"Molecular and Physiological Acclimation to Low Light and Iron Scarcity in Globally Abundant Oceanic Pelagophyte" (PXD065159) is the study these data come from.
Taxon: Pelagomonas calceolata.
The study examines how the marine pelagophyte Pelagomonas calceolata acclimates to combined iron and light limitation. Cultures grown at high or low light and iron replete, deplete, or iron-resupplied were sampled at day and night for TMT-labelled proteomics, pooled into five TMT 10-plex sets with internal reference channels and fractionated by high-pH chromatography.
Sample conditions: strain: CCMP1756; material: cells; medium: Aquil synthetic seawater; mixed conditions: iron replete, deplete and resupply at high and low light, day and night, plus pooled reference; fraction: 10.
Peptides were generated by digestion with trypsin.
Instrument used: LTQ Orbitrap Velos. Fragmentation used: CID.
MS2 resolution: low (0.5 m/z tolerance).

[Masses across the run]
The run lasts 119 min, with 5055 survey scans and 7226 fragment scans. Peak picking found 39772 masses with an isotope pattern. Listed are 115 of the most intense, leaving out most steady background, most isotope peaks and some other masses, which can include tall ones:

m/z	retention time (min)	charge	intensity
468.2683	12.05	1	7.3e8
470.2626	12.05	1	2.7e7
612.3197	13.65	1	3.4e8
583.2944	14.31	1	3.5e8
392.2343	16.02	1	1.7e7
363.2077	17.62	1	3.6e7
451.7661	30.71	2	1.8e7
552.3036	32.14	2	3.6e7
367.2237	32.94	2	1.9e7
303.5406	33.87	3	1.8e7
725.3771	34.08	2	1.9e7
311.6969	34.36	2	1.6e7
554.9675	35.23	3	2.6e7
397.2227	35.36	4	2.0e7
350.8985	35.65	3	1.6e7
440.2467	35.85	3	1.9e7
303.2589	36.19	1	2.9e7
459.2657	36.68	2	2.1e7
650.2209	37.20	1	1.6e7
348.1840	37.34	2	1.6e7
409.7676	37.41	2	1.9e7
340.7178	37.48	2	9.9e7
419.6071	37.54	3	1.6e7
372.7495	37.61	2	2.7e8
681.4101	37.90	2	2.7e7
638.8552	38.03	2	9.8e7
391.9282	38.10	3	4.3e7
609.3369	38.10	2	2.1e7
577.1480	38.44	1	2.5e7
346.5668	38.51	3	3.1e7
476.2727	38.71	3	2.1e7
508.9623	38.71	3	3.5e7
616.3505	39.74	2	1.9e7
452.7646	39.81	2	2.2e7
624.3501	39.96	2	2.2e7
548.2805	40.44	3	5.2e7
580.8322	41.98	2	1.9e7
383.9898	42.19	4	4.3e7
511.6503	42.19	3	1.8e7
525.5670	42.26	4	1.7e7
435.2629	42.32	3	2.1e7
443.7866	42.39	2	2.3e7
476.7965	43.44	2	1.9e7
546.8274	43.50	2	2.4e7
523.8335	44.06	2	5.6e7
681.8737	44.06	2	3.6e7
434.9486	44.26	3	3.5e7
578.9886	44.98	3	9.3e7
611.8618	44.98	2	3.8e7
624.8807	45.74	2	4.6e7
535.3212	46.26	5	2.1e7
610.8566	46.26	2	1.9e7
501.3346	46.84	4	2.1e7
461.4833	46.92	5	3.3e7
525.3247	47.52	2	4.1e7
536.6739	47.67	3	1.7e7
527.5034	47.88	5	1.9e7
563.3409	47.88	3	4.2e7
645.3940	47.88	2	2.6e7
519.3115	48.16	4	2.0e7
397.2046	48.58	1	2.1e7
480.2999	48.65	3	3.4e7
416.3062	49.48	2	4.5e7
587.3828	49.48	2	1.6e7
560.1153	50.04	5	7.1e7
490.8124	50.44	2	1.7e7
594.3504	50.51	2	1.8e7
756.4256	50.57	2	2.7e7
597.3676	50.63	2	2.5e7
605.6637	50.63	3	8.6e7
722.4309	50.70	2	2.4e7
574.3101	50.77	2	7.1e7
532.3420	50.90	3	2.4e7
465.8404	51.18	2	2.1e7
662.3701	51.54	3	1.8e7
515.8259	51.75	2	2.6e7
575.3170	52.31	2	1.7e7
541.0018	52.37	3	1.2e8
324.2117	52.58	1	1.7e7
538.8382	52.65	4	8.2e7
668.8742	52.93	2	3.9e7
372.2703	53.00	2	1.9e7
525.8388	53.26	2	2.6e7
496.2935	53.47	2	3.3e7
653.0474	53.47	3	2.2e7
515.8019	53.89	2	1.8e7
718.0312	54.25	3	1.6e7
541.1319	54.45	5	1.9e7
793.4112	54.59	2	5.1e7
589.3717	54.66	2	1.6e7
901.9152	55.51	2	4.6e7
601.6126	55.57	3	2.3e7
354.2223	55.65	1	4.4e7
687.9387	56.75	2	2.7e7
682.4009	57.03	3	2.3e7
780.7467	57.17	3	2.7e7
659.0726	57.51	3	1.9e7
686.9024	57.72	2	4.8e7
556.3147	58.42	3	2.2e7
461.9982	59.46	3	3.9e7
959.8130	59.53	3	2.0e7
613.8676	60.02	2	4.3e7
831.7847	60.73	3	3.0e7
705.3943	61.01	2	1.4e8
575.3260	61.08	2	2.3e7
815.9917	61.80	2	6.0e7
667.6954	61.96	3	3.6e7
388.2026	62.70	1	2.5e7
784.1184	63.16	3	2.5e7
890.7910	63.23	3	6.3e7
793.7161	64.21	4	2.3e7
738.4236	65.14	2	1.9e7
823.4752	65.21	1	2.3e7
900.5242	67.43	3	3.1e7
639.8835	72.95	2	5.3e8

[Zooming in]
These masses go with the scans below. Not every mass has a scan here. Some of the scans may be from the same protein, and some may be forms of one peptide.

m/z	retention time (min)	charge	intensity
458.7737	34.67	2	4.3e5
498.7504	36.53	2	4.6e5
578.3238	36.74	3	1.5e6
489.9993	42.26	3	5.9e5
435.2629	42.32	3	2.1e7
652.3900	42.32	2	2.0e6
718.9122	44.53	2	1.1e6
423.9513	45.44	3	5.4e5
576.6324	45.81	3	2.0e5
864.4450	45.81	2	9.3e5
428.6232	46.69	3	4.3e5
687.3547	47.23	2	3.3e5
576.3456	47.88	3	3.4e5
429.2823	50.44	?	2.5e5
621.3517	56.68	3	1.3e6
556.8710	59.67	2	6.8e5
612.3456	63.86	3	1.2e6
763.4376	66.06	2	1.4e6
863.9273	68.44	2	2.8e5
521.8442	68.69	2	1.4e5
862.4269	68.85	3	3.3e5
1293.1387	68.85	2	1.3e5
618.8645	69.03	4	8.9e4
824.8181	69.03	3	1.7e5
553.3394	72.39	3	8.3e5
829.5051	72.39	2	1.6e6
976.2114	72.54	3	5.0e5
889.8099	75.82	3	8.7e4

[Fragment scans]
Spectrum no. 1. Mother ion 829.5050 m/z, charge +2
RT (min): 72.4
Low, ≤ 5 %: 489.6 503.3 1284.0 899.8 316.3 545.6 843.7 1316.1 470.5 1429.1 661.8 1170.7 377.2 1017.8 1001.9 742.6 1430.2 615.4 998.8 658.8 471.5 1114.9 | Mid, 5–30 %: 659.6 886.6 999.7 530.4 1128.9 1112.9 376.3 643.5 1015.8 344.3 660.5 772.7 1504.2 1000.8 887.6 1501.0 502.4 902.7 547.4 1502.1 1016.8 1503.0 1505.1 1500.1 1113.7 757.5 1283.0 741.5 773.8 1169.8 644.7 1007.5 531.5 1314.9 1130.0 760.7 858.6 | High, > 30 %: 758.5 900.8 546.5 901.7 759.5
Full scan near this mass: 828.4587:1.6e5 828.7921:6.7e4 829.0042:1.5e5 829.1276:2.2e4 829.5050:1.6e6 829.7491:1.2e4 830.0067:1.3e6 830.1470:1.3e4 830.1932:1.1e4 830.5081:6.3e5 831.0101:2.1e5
Matches:
- [+229.1629]-NWLDGAIIGLK[+229.1629] | secure
Peak assignments: {"316.3": "a1", "344.3": "b1", "376.3": "y1", "377.2": "y1+i", "489.6": "y2", "502.4": "a2", "530.4": "b2", "531.5": "b2+i", "546.5": "y3", "547.4": "y3+i", "615.4": "a3", "643.5": "b3", "644.7": "b3+i", "659.6": "y4", "660.5": "y4+i", "741.5": "b4-NH3", "742.6": "b4-NH3+i", "758.5": "b4", "759.5": "b4+i", "772.7": "y5", "773.8": "y5+i", "843.7": "y6", "858.6": "a6", "886.6": "b6", "887.6": "b6+i", "900.8": "y7", "901.7": "y7+i", "998.8": "y8-NH3", "999.7": "b7", "1000.8": "b7+i", "1015.8": "y8", "1016.8": "y8+i", "1112.9": "b8", "1113.7": "b8+i", "1128.9": "y9", "1130.0": "y9+i", "1169.8": "b9", "1170.7": "b9+i", "1314.9": "y10", "1316.1": "y10+i"}

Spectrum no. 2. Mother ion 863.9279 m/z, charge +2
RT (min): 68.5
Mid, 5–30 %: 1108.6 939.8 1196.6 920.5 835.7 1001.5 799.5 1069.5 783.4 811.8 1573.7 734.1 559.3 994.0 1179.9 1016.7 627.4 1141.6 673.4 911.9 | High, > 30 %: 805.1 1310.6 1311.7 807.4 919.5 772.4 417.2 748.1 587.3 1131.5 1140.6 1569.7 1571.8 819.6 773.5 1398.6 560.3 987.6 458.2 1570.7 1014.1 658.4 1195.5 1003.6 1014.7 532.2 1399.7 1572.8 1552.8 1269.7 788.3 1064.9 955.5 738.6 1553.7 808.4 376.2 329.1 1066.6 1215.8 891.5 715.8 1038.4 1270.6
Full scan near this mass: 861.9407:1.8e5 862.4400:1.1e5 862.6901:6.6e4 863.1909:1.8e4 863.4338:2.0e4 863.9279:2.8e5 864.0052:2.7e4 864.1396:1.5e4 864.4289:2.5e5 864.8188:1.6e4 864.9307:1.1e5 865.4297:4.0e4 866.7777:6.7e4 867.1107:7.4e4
Matches:
- [+229.1629]-VEEANFFEDLER | secure
Peak assignments: {"329.1": "b1", "417.2": "y3", "458.2": "b2", "532.2": "y4", "559.3": "a3", "587.3": "b3", "658.4": "b4", "772.4": "b5", "919.5": "b6", "920.5": "b6+i", "955.5": "y7", "1066.6": "b7", "1069.5": "y8", "1140.6": "y9", "1141.6": "y9+i", "1195.5": "b8", "1196.6": "b8+i", "1269.7": "y10", "1270.6": "y10+i", "1310.6": "b9", "1311.7": "b9+i", "1398.6": "y11", "1399.7": "y11+i", "1552.8": "b11", "1553.7": "b11+i"}

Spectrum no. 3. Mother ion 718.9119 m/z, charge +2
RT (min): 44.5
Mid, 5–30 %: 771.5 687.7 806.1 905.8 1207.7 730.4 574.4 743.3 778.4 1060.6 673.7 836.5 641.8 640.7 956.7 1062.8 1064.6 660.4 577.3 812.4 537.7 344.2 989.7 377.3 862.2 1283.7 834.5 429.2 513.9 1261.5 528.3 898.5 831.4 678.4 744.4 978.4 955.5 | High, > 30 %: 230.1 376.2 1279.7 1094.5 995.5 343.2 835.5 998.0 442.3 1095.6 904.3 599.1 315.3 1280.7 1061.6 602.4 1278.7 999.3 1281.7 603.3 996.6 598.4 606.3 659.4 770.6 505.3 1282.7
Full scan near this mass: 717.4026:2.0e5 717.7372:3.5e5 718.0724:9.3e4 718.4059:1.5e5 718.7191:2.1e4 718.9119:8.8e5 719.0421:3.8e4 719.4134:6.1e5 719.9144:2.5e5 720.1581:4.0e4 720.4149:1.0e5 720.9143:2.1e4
Matches:
- [+229.1629]-IVC[+57.0215]GATTEK[+229.1629] | secure
Peak assignments: {"315.3": "a1", "343.2": "b1", "376.2": "y1", "377.3": "y1+i", "442.3": "b2", "505.3": "y2", "574.4": "a3", "602.4": "b3", "606.3": "y3", "659.4": "b4", "660.4": "b4+i", "730.4": "b5", "778.4": "y5", "831.4": "b6", "835.5": "y6", "836.5": "y6+i", "995.5": "y7", "996.6": "y7+i", "1061.6": "b8", "1062.8": "b8+i", "1094.5": "y8", "1095.6": "y8+i"}

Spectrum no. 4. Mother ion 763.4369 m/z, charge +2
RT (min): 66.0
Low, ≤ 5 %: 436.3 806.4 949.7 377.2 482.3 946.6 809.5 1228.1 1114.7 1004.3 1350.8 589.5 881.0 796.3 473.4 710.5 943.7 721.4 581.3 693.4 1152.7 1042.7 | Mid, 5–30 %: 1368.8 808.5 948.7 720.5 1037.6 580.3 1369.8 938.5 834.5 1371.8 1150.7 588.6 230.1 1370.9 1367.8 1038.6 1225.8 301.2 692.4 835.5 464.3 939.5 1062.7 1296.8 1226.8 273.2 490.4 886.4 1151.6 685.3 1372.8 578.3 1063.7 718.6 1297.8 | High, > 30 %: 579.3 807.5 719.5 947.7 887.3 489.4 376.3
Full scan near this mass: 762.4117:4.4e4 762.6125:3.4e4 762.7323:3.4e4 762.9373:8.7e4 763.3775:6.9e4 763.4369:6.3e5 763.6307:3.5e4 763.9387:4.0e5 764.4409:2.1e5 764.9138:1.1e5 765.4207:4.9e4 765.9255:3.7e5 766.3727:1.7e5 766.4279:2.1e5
Matches:
- [+229.1629]-AYDLDMVLK[+229.1629] | secure
Peak assignments: {"273.2": "a1", "301.2": "b1", "376.3": "y1", "377.2": "y1+i", "436.3": "a2", "464.3": "b2", "489.4": "y2", "490.4": "y2+i", "579.3": "b3", "580.3": "b3+i", "588.6": "y3", "589.5": "y3+i", "692.4": "b4", "693.4": "b4+i", "719.5": "y4", "720.5": "y4+i", "807.5": "b5", "808.5": "b5+i", "834.5": "y5", "835.5": "y5+i", "938.5": "b6", "939.5": "b6+i", "947.7": "y6", "948.7": "y6+i", "1037.6": "b7", "1038.6": "b7+i", "1062.7": "y7", "1063.7": "y7+i", "1150.7": "b8", "1151.6": "b8+i", "1225.8": "y8", "1226.8": "y8+i"}

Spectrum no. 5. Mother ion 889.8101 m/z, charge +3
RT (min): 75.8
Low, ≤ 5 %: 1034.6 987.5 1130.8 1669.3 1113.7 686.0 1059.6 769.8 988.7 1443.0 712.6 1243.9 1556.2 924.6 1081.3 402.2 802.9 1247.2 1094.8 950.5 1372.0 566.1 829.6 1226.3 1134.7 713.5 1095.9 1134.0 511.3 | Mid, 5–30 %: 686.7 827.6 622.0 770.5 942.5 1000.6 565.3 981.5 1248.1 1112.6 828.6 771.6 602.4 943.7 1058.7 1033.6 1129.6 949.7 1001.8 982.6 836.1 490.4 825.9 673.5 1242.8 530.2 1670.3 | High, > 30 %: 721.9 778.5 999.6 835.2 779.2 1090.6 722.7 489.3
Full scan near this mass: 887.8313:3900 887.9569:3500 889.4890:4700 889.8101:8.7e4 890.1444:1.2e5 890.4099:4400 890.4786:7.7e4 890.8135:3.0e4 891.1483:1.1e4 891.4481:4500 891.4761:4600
Matches:
- [+229.1629]-DAADAGGSLAALEALIGDGPALSNLR | secure
Peak assignments: {"402.2": "y3", "489.3": "y4", "490.4": "y4+i", "565.3": "b11(2+)", "602.4": "y5 or b4", "622.0": "b12(2+)", "673.5": "y6", "686.7": "b13(2+)", "721.9": "b14(2+)", "770.5": "y7", "771.6": "y7+i", "778.5": "b15(2+)", "827.6": "y8", "828.6": "y8+i", "835.2": "b16(2+)", "924.6": "y9-H2O", "942.5": "y9", "943.7": "y9+i", "949.7": "b19(2+)", "981.5": "y10-H2O", "987.5": "b9", "999.6": "y10", "1000.6": "y10+i", "1058.7": "b10", "1059.6": "b10+i", "1112.6": "y11", "1113.7": "y11+i", "1129.6": "b11", "1242.8": "b12", "1243.9": "b12+i", "1247.2": "b25(2+)"}

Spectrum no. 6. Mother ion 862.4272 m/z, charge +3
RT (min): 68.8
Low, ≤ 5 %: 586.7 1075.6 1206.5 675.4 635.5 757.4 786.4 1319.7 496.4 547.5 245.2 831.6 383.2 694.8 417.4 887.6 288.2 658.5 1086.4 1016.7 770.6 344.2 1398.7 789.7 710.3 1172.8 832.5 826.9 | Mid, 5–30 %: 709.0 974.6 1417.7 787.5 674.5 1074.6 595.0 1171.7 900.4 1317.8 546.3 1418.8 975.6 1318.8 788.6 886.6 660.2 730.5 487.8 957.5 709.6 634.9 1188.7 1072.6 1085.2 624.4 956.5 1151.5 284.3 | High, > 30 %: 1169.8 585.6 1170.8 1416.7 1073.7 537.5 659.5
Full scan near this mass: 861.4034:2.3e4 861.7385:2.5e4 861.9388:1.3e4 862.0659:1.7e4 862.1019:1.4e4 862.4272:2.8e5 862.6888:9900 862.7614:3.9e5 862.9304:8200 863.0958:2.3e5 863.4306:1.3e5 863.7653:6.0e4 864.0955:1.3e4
Matches:
- [+229.1629]-IEEEDEVDEVPDAVLQEELR | secure
Peak assignments: {"288.2": "y2", "417.4": "y3", "487.8": "b6(2+)", "546.3": "y4", "547.5": "y4+i", "585.6": "y10(2+)", "595.0": "b8(2+)", "634.9": "y11(2+)", "659.5": "b9(2+)", "674.5": "y5", "675.4": "y5+i", "709.0": "b10(2+)", "730.5": "b4", "770.6": "y6-NH3", "787.5": "y6", "788.6": "y6+i", "886.6": "y7", "887.6": "y7+i", "900.4": "b14(2+)", "957.5": "y8 or b6-NH3", "974.6": "b6", "975.6": "b6+i", "1072.6": "y9", "1073.7": "b7", "1074.6": "b7+i", "1085.2": "b17(2+)", "1169.8": "y10", "1170.8": "y10+i", "1188.7": "b8", "1317.8": "b9", "1318.8": "b9+i", "1398.7": "b10-H2O", "1416.7": "b10", "1417.7": "b10+i"}

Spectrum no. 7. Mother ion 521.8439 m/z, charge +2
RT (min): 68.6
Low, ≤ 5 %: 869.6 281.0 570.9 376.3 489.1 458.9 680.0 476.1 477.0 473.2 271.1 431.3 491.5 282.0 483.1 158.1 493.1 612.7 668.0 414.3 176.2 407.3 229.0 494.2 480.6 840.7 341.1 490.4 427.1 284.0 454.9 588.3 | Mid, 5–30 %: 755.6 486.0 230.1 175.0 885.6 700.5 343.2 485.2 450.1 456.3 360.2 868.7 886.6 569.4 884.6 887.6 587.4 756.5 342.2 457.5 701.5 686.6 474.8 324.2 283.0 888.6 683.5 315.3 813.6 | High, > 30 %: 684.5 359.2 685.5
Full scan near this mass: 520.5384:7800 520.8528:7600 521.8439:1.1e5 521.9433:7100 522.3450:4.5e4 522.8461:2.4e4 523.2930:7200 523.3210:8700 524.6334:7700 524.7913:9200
Matches:
- [+229.1629]-LLLDALR | probable
Peak assignments: {"158.1": "y1-NH3", "175.0": "y1", "315.3": "a1", "343.2": "b1", "359.2": "y3", "360.2": "y3+i", "456.3": "b2", "569.4": "b3", "587.4": "y5", "588.3": "y5+i", "683.5": "y6-NH3", "684.5": "b4", "685.5": "b4+i", "700.5": "y6", "701.5": "y6+i", "755.6": "b5", "756.5": "b5+i", "868.7": "b6", "869.6": "b6+i"}

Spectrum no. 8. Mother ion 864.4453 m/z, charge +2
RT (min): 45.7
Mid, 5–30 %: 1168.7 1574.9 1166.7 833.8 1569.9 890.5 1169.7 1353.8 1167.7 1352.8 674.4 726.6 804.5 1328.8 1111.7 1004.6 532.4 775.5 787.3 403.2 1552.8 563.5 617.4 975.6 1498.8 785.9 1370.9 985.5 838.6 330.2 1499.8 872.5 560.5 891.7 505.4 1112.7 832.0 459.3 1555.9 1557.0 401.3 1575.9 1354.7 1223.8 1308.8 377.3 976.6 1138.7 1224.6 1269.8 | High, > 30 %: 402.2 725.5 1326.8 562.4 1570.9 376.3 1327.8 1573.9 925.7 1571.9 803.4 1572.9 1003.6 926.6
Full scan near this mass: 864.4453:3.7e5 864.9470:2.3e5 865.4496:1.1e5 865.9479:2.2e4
Matches:
- [+229.1629]-GDGTGGESIYGEK[+229.1629] | secure
Peak assignments: {"376.3": "y1", "377.3": "y1+i", "402.2": "b2", "403.2": "b2+i", "459.3": "b3", "505.4": "y2", "532.4": "a4", "560.5": "b4", "562.4": "y3", "563.5": "y3+i", "617.4": "b5", "674.4": "b6", "725.5": "y4", "726.6": "y4+i", "775.5": "a7", "803.4": "b7", "804.5": "b7+i", "838.6": "y5", "872.5": "b8-H2O", "890.5": "b8", "891.7": "b8+i", "925.7": "y6", "926.6": "y6+i", "975.6": "a9", "985.5": "b9-H2O", "1003.6": "b9", "1004.6": "b9+i", "1111.7": "y8", "1112.7": "y8+i", "1138.7": "a10", "1166.7": "b10", "1167.7": "b10+i", "1168.7": "y9", "1169.7": "y9+i", "1223.8": "b11", "1224.6": "b11+i", "1269.8": "y10", "1308.8": "y11-H2O", "1326.8": "y11", "1327.8": "y11+i", "1352.8": "b12", "1353.8": "b12+i"}

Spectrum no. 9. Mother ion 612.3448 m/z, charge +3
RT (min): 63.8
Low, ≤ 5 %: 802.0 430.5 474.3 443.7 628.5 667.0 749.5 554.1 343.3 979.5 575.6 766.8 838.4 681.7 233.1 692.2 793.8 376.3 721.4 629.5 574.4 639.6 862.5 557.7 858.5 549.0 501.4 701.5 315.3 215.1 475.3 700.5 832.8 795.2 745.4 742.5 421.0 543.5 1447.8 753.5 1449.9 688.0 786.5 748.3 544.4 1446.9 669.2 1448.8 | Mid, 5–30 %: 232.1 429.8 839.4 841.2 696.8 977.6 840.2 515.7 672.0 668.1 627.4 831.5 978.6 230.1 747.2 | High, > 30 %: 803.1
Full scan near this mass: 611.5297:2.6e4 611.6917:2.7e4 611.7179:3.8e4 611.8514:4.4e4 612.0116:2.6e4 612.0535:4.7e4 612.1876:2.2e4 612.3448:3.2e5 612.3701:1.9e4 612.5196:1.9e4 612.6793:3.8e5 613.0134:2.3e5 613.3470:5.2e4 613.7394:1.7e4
Matches:
- [+229.1629]-LMQFLDK[+229.1629]GPDGR | secure
Peak assignments: {"232.1": "y2", "343.3": "b1", "429.8": "y6(2+)", "474.3": "b2", "475.3": "b2+i", "668.1": "b7(2+)", "681.7": "y10(2+)", "696.8": "b8(2+)", "747.2": "y11(2+)", "749.5": "b4", "831.5": "b11(2+)", "858.5": "y6", "977.6": "b6", "978.6": "b6+i"}

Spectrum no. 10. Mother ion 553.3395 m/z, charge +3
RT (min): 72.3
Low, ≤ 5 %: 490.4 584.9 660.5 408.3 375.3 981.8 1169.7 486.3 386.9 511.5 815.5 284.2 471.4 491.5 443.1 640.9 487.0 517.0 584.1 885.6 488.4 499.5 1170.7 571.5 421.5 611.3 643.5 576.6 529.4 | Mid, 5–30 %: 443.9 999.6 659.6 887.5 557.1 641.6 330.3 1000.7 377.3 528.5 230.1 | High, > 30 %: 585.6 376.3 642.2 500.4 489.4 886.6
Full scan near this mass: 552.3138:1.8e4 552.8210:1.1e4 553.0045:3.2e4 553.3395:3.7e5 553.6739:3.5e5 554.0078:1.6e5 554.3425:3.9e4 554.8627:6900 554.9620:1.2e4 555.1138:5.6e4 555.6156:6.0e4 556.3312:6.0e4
Same neutral mass as scan 1, at another charge and at about the same time. Shared peaks include scan 1's b3, b6, b7, b9, y1, y2 and y4.
Matches:
- [+229.1629]-NWLDGAIIGLK[+229.1629] | secure
Peak assignments: {"330.3": "y4(2+)", "376.3": "y1", "377.3": "y1+i", "386.9": "y5(2+)", "408.3": "b5(2+)", "443.9": "b6(2+)", "471.4": "y2-H2O", "489.4": "y2", "490.4": "y2+i", "500.4": "b7(2+)", "528.5": "y3-H2O", "529.4": "y3-H2O+i", "557.1": "b8(2+)", "585.6": "b9(2+)", "641.6": "y4-H2O", "642.2": "b10(2+)", "643.5": "b3", "659.6": "y4", "660.5": "y4+i", "815.5": "b5", "886.6": "b6", "887.5": "b6+i", "999.6": "b7", "1000.7": "b7+i", "1169.7": "b9", "1170.7": "b9+i"}

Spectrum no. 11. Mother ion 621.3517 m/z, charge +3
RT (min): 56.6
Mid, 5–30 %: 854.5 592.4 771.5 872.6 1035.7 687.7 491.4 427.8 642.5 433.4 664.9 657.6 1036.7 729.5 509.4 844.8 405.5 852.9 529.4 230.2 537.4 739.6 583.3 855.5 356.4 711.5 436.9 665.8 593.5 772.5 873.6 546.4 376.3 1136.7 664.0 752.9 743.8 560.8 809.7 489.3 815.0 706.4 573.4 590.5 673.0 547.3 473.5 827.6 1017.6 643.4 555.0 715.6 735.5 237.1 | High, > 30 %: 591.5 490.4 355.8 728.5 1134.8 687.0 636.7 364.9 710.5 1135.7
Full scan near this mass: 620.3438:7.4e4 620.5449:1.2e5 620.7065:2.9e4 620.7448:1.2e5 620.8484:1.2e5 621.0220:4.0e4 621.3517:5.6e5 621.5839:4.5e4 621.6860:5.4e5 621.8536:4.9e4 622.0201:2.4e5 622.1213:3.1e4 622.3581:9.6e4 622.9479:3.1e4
Matches:
- [+229.1629]-EGLIETYVHTGGK[+229.1629] | secure
Peak assignments: {"364.9": "y8(3+) or y5(2+)", "376.3": "y1", "405.5": "y6-H2O(2+)", "427.8": "b6-H2O(2+)", "433.4": "y2", "436.9": "b6(2+)", "473.5": "y3-NH3", "490.4": "y3", "491.4": "y3+i", "509.4": "b7-H2O(2+)", "529.4": "b3", "537.4": "y8-H2O(2+)", "546.4": "y8(2+)", "573.4": "y4-H2O", "591.5": "y4", "592.4": "y4+i", "636.7": "b9(2+)", "642.5": "b4", "643.4": "b4+i", "687.0": "b10(2+)", "706.4": "b11-H2O(2+)", "710.5": "y5-H2O", "728.5": "y5", "729.5": "y5+i", "752.9": "y12(2+)", "771.5": "b5", "772.5": "b5+i", "827.6": "y6", "872.6": "b6", "873.6": "b6+i", "1017.6": "b7-H2O", "1035.7": "b7", "1036.7": "b7+i", "1134.8": "b8", "1135.7": "b8+i"}

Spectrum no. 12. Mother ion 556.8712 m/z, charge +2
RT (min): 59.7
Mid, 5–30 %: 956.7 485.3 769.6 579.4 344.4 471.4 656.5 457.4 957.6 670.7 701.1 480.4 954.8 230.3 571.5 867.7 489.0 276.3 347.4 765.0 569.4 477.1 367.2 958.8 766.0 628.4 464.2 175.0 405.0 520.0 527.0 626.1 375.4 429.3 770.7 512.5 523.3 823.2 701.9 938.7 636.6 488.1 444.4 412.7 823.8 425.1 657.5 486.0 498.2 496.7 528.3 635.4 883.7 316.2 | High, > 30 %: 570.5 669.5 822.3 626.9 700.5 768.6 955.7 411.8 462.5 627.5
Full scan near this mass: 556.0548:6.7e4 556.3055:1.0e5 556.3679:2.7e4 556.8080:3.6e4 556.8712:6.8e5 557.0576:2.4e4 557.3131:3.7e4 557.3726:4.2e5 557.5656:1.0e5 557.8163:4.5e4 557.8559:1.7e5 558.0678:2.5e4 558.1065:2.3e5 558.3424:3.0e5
Matches:
- [+229.1629]-NLLVVVAR | probable
Peak assignments: {"175.0": "y1", "316.2": "a1", "344.4": "b1", "444.4": "y4", "457.4": "b2", "570.5": "b3", "571.5": "b3+i", "656.5": "y6", "657.5": "y6+i", "669.5": "b4", "670.7": "b4+i", "768.6": "b5", "769.6": "y7", "770.7": "y7+i", "867.7": "b6", "938.7": "b7"}

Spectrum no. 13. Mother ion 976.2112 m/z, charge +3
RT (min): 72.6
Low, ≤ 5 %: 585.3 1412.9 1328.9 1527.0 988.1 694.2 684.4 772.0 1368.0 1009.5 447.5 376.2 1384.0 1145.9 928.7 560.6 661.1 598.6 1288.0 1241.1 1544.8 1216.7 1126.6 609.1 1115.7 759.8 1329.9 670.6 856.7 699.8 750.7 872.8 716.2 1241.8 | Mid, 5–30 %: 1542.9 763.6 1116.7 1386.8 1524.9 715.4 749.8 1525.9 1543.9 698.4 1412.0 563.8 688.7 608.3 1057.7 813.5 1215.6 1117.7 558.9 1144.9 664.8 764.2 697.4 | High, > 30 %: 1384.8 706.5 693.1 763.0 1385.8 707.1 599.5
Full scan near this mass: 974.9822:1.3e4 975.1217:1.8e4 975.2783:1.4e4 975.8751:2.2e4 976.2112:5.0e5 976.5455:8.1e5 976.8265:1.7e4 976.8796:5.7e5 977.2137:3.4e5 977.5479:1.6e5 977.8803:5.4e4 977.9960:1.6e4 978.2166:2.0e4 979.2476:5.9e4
Matches:
- [+229.1629]-IEILDDESALTIPGNPM[+15.9949]LAQLAK[+229.1629] | secure
Peak assignments: {"447.5": "y2", "558.9": "y8(2+)", "585.3": "b3", "688.7": "y4", "693.1": "y11(2+)", "698.4": "b4", "706.5": "b11-H2O(2+)", "715.4": "b11(2+)", "749.8": "y12(2+)", "763.0": "b12-H2O(2+)", "772.0": "b12(2+)", "813.5": "b5", "856.7": "y14(2+)", "1116.7": "y8", "1117.7": "y8+i", "1126.6": "b8-H2O", "1215.6": "b9", "1216.7": "b9+i", "1328.9": "b10", "1329.9": "b10+i", "1384.8": "y11", "1385.8": "y11+i", "1524.9": "b12-H2O", "1525.9": "b12-H2O+i", "1542.9": "b12", "1543.9": "b12+i"}

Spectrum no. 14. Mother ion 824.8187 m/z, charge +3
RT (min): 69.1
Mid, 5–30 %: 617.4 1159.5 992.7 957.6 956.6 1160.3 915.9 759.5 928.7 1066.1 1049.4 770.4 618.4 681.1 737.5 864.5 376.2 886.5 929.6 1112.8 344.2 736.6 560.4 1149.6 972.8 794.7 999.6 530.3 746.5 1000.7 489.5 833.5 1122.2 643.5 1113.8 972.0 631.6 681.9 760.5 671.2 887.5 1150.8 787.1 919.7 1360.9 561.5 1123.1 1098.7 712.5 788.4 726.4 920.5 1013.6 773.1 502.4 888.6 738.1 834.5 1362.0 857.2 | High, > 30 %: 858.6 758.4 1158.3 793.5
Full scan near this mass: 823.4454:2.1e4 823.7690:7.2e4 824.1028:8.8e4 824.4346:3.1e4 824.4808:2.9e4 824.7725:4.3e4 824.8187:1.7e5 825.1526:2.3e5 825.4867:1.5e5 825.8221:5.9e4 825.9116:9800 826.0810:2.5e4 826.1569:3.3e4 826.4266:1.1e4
Relative to scan 10, the neutral mass is about 814.44 Da heavier. Recurring here: that scan's b3, b6, b7 and y1. Moved by the same mass, divided by the ion's charge: scan 10's b10(2+) to 1049.4 (b16(2+) here), y4(2+) to 737.5 (y10(2+) here).
Matches:
- [+229.1629]-NWLDGAIIGLK[+229.1629]SEGPSK[+229.1629] | secure
Peak assignments: {"344.2": "b1", "376.2": "y1", "502.4": "a2", "530.3": "b2", "560.4": "y3", "617.4": "y4", "643.5": "b3", "681.1": "y9(2+)", "737.5": "y10(2+)", "746.5": "y5", "758.4": "b4", "759.5": "b4+i", "793.5": "y11(2+)", "833.5": "y6", "834.5": "y6+i", "864.5": "b12(2+)", "886.5": "b6", "887.5": "b6+i", "915.9": "y14(2+)", "919.7": "b13-H2O(2+)", "928.7": "b13(2+)", "972.0": "y15(2+)", "999.6": "b7", "1049.4": "b16(2+)", "1112.8": "b8", "1113.8": "b8+i", "1360.9": "y9", "1362.0": "y9+i"}

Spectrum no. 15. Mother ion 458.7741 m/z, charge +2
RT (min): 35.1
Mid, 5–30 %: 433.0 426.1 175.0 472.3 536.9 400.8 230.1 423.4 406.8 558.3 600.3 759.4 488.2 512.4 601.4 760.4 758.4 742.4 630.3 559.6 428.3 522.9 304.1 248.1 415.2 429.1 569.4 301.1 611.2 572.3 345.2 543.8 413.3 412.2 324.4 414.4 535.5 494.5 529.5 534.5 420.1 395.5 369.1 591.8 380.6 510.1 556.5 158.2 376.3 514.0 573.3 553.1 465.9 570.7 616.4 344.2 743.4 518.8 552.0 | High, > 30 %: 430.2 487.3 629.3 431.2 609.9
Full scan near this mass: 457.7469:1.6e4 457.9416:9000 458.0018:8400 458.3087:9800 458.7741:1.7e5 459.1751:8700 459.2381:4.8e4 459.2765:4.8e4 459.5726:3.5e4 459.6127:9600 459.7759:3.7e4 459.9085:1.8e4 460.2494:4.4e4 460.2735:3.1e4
Matches:
- [+229.1629]-AEAAGLR | uncertain
- [+229.1629]-AEGAALR | outside chance
More than one peptide fits the precursor and some of the fragments.
Peak assignments (best match): {"158.2": "y1-NH3", "175.0": "y1", "301.1": "b1", "345.2": "y3", "412.2": "b2-H2O", "430.2": "b2", "431.2": "b2+i", "487.3": "y5", "488.2": "y5+i", "572.3": "b4", "611.2": "b5-H2O", "616.4": "y6", "629.3": "b5", "630.3": "b5+i", "742.4": "b6", "743.4": "b6+i"}

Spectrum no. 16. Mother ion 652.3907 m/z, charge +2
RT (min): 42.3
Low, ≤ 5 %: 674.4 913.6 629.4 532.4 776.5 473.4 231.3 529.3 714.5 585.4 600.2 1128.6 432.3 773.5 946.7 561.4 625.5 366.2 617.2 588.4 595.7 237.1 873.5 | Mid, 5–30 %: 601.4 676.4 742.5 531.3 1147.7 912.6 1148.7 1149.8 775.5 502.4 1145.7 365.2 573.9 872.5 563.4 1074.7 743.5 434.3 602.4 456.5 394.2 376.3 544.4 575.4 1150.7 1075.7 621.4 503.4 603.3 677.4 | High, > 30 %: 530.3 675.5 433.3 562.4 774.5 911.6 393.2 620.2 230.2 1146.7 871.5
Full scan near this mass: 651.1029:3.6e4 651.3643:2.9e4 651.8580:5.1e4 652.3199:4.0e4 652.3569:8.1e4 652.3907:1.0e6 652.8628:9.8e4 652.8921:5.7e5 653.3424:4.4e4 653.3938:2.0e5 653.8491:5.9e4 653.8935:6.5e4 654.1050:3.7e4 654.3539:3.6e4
Matches:
- [+229.1629]-YHVIEGK[+229.1629] | secure
Peak assignments: {"365.2": "a1", "376.3": "y1", "393.2": "b1", "394.2": "b1+i", "433.3": "y2", "434.3": "y2+i", "456.5": "y6(2+)", "502.4": "a2", "530.3": "b2", "531.3": "b2+i", "544.4": "y3-H2O", "562.4": "y3", "563.4": "y3+i", "601.4": "a3", "629.4": "b3", "675.5": "y4", "676.4": "y4+i", "714.5": "a4", "742.5": "b4", "743.5": "b4+i", "774.5": "y5", "775.5": "y5+i", "871.5": "b5", "872.5": "b5+i", "911.6": "y6", "912.6": "y6+i"}

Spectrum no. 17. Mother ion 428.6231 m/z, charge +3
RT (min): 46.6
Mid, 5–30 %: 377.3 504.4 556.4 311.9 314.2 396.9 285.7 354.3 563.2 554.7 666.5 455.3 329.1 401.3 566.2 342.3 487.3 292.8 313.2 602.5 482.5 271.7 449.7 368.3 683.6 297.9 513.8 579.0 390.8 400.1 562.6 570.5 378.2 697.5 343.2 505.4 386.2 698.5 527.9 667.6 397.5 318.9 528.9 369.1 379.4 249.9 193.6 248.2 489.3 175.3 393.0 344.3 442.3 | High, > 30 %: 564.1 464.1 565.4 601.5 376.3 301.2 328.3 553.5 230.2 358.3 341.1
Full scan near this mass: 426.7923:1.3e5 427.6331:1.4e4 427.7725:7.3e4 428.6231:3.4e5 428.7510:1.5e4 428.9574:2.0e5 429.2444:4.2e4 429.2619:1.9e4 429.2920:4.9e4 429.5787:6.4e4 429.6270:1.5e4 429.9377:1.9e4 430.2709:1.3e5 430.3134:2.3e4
Matches:
- [+229.1629]-RLALPQK[+229.1629] | favoured
Peak assignments: {"285.7": "b3(2+)", "301.2": "y3(2+)", "376.3": "y1", "386.2": "b1", "390.8": "b5(2+)", "487.3": "y2-NH3", "504.4": "y2", "505.4": "y2+i", "553.5": "b3-NH3", "570.5": "b3", "601.5": "y3", "602.5": "y3+i", "683.6": "b4"}

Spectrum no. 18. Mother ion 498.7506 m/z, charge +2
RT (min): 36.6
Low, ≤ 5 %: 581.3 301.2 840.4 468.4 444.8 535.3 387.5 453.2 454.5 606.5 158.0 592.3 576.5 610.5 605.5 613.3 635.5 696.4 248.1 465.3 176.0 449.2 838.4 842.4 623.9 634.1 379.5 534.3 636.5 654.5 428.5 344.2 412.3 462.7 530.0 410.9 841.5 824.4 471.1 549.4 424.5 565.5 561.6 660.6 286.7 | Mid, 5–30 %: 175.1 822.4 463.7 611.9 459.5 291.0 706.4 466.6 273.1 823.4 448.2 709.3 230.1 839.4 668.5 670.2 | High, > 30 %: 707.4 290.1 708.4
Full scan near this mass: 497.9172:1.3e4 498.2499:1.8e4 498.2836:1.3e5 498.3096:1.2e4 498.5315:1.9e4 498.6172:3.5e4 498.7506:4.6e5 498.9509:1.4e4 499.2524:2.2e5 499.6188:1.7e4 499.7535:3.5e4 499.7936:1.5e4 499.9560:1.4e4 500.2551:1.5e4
Matches:
- [+229.1629]-AFSGDDR | probable
Peak assignments: {"158.0": "y1-NH3", "175.1": "y1", "290.1": "y2", "301.2": "b1", "448.2": "b2", "535.3": "b3", "592.3": "b4", "707.4": "b5", "708.4": "b5+i", "822.4": "b6", "823.4": "b6+i"}

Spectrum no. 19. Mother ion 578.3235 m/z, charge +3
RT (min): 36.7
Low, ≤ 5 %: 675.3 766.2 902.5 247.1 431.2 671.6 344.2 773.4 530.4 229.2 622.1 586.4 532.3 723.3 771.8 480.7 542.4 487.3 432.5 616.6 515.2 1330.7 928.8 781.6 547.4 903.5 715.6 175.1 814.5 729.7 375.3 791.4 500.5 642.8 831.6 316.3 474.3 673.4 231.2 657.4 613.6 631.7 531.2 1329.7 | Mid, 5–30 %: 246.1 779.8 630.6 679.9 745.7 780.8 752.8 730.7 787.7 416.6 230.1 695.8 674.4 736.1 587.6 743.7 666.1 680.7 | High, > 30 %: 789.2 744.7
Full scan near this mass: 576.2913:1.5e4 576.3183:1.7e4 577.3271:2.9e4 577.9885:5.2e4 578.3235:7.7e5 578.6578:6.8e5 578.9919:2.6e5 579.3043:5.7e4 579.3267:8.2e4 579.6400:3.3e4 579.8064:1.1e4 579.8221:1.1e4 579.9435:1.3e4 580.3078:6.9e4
Matches:
- [+229.1629]-NSENVEK[+229.1629]VEAR | secure
Peak assignments: {"229.2": "y2-NH3", "246.1": "y2", "344.2": "b1", "416.6": "y5(2+)", "431.2": "b2", "480.7": "y6(2+)", "530.4": "y7(2+)", "532.3": "a3", "542.4": "b3-H2O", "587.6": "y8(2+)", "630.6": "b7(2+)", "674.4": "b4", "679.9": "b8(2+)", "695.8": "y10(2+)", "744.7": "b9(2+)", "773.4": "b5", "779.8": "b10(2+)", "902.5": "b6", "903.5": "b6+i"}

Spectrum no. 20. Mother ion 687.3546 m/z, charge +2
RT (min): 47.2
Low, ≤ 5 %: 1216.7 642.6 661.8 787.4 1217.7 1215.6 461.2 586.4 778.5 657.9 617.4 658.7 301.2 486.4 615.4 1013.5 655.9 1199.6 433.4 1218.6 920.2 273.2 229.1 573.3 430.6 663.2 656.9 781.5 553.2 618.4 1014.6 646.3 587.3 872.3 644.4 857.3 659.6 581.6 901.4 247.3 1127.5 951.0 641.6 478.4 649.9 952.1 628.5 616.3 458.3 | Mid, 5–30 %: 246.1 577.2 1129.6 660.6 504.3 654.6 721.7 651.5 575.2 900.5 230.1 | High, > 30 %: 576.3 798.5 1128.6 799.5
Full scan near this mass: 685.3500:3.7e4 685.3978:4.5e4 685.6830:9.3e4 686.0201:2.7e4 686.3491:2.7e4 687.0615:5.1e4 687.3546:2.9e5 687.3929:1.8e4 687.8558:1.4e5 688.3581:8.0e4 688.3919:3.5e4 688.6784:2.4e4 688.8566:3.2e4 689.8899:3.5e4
Matches:
- [+229.1629]-AC[+57.0215]DPNLIDAR | secure
Peak assignments: {"229.1": "y2-NH3", "246.1": "y2", "273.2": "a1", "301.2": "b1", "461.2": "b2", "576.3": "b3", "577.2": "b3+i", "787.4": "b5", "798.5": "y7", "799.5": "y7+i", "900.5": "b6", "901.4": "b6+i", "1013.5": "b7", "1014.6": "b7+i", "1128.6": "b8", "1129.6": "b8+i", "1199.6": "b9"}

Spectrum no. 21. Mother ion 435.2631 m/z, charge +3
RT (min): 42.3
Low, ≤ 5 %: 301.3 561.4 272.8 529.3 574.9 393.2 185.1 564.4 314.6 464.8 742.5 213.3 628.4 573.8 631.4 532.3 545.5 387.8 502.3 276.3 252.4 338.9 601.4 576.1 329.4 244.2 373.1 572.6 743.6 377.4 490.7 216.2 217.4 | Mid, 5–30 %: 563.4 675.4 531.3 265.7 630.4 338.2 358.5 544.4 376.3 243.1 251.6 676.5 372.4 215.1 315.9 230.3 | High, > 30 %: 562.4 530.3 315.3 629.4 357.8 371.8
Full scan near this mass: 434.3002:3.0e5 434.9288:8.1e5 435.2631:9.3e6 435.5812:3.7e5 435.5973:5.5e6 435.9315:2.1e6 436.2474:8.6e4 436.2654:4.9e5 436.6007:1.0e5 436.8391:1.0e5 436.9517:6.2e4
Same neutral mass as scan 16, in a different charge state and at about the same time. The peaks in common include that scan's b1, b2, b3, b4, y1, y3 and y4.
Matches:
- [+229.1629]-YHVIEGK[+229.1629] | secure
Peak assignments: {"265.7": "b2(2+)", "315.3": "b3(2+)", "338.2": "y4(2+)", "371.8": "b4(2+)", "376.3": "y1", "377.4": "y1+i", "387.8": "y5(2+)", "393.2": "b1", "464.8": "b6(2+)", "530.3": "b2", "531.3": "b2+i", "544.4": "y3-H2O", "545.5": "y3-H2O+i", "562.4": "y3", "563.4": "y3+i", "629.4": "b3", "630.4": "b3+i", "675.4": "y4", "676.5": "y4+i", "742.5": "b4", "743.6": "b4+i"}

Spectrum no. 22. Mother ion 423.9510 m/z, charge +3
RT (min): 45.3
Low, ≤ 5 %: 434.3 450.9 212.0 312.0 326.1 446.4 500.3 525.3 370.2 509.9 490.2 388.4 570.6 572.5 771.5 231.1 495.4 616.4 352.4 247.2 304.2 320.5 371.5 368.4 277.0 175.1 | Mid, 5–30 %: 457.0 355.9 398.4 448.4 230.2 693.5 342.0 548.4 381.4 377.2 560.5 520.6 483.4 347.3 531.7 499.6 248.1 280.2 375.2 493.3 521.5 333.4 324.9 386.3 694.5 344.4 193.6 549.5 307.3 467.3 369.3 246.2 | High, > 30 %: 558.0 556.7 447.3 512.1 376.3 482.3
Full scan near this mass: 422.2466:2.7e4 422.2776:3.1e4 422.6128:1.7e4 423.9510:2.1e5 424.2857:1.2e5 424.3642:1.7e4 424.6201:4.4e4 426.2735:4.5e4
Matches:
- [+229.1629]-RLPNIAK[+229.1629] | probable
Peak assignments: {"355.9": "b4(2+)", "376.3": "y1", "377.2": "y1+i", "447.3": "y2", "448.4": "y2+i", "482.3": "b2-NH3", "483.4": "b2-NH3+i", "560.5": "y3", "693.5": "b4-NH3", "694.5": "b4-NH3+i", "771.5": "y5"}

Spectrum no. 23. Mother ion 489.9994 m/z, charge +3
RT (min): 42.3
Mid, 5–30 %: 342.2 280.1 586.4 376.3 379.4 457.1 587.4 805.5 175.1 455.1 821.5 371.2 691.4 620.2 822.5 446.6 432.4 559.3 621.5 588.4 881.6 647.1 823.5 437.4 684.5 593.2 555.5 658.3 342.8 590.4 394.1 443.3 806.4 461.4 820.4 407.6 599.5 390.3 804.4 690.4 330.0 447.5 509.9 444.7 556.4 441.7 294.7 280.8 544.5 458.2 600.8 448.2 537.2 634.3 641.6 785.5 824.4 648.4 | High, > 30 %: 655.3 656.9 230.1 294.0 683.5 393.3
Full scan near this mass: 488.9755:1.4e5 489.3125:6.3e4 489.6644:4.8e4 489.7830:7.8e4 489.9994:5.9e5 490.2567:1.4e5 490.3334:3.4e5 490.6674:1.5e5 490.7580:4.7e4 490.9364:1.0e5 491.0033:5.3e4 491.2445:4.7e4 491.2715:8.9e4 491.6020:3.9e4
Matches:
- [+229.1629]-K[+229.1629]PTPPLK[+229.1629] | probable
Peak assignments: {"294.0": "y3(2+) or b1(2+)", "342.2": "y4(2+)", "376.3": "y1", "393.3": "y5(2+) or b3(2+)", "559.3": "a1", "586.4": "y3", "683.5": "y4", "785.5": "b3", "881.6": "y6"}

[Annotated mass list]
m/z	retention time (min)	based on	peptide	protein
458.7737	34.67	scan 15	[+229.1629]-AEAAGLR (only a guess)	-
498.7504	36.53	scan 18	[+229.1629]-AFSGDDR	HMG box domain-containing protein (A0A8J2T2F9)
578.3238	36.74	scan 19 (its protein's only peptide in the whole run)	[+229.1629]-NSENVEK[+229.1629]VEAR	GOLD domain-containing protein (A0A8J2WN94) (rests on one peptide)
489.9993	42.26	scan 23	[+229.1629]-K[+229.1629]PTPPLK[+229.1629]	histidine--tRNA ligase (A0A8J2SWN3)
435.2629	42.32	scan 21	[+229.1629]-YHVIEGK[+229.1629]	FAS1 domain-containing protein (A0A8J2SXL5)
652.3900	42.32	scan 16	[+229.1629]-YHVIEGK[+229.1629]	FAS1 domain-containing protein (A0A8J2SXL5)
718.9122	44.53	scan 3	[+229.1629]-IVC[+57.0215]GATTEK[+229.1629]	Thioredoxin domain-containing protein (A0A7S4A8R1)
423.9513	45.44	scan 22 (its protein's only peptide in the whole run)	[+229.1629]-RLPNIAK[+229.1629]	Dynein axonemal light chain 1 (A0A8J2SAC6) (rests on one peptide)
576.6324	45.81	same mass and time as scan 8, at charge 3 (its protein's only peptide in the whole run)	[+229.1629]-GDGTGGESIYGEK[+229.1629]	Peptidyl-prolyl cis-trans isomerase (A0A7S4E7D2) (rests on one peptide)
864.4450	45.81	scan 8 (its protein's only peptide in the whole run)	[+229.1629]-GDGTGGESIYGEK[+229.1629]	Peptidyl-prolyl cis-trans isomerase (A0A7S4E7D2) (rests on one peptide)
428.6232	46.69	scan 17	[+229.1629]-RLALPQK[+229.1629] (uncertain)	Uncharacterized protein (A0A8J2SBB4), if the peptide is right
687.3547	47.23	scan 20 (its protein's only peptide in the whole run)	[+229.1629]-AC[+57.0215]DPNLIDAR	CS domain-containing protein (A0A8J2WKE2) (rests on one peptide)
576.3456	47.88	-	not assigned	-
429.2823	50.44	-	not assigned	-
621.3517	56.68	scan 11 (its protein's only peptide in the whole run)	[+229.1629]-EGLIETYVHTGGK[+229.1629]	Elongation factor Ts, mitochondrial (A0A8J2SFN5) (rests on one peptide)
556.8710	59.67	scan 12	[+229.1629]-NLLVVVAR	AAA+ ATPase domain-containing protein (A0A8J2WZ47)
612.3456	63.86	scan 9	[+229.1629]-LMQFLDK[+229.1629]GPDGR	Thioredoxin domain-containing protein (A0A7S4A8R1)
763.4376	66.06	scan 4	[+229.1629]-AYDLDMVLK[+229.1629]	Uncharacterized protein (A0A7S3ZZH8)
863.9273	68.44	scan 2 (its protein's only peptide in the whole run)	[+229.1629]-VEEANFFEDLER	cysteine--tRNA ligase (A0A8J2WQ59) (rests on one peptide)
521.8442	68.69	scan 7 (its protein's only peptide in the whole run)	[+229.1629]-LLLDALR	PARP (A0A8J2SWK4) (rests on one peptide)
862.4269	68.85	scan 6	[+229.1629]-IEEEDEVDEVPDAVLQEELR	Uncharacterized protein (A0A8J2SBB4)
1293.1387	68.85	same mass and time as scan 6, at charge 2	[+229.1629]-IEEEDEVDEVPDAVLQEELR	Uncharacterized protein (A0A8J2SBB4)
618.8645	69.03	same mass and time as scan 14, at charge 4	[+229.1629]-NWLDGAIIGLK[+229.1629]SEGPSK[+229.1629]	FAS1 domain-containing protein (A0A8J2SXL5)
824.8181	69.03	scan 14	[+229.1629]-NWLDGAIIGLK[+229.1629]SEGPSK[+229.1629]	FAS1 domain-containing protein (A0A8J2SXL5)
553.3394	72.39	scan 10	[+229.1629]-NWLDGAIIGLK[+229.1629]	FAS1 domain-containing protein (A0A8J2SXL5)
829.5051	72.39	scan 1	[+229.1629]-NWLDGAIIGLK[+229.1629]	FAS1 domain-containing protein (A0A8J2SXL5)
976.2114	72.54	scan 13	[+229.1629]-IEILDDESALTIPGNPM[+15.9949]LAQLAK[+229.1629]	Uncharacterized protein (A0A7S3ZZH8)
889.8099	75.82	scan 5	[+229.1629]-DAADAGGSLAALEALIGDGPALSNLR	histidine--tRNA ligase (A0A8J2SWN3)

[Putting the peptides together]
- Scans 1, 10, 14, 16 and 21: 3 peptides of FAS1 domain-containing protein (PECAL_5P12250, A0A8J2SXL5). These scans cover residues 205-211 and 238-254 of its 285 residues.
- Scans 3 and 9: 2 peptides of Thioredoxin domain-containing protein (PCAL00307_LOCUS22184, A0A7S4A8R1). These scans cover residues 75-86 and 103-111 of its 183 residues.
- Scans 4 and 13: 2 peptides of Uncharacterized protein (PCAL00307_LOCUS13812, A0A7S3ZZH8). These scans cover residues 191-213 and 239-247 of its 673 residues.
- Scans 5 and 23: 2 peptides of histidine--tRNA ligase (PECAL_4P27200, A0A8J2SWN3). These scans cover residues 144-150 and 278-303 of its 495 residues.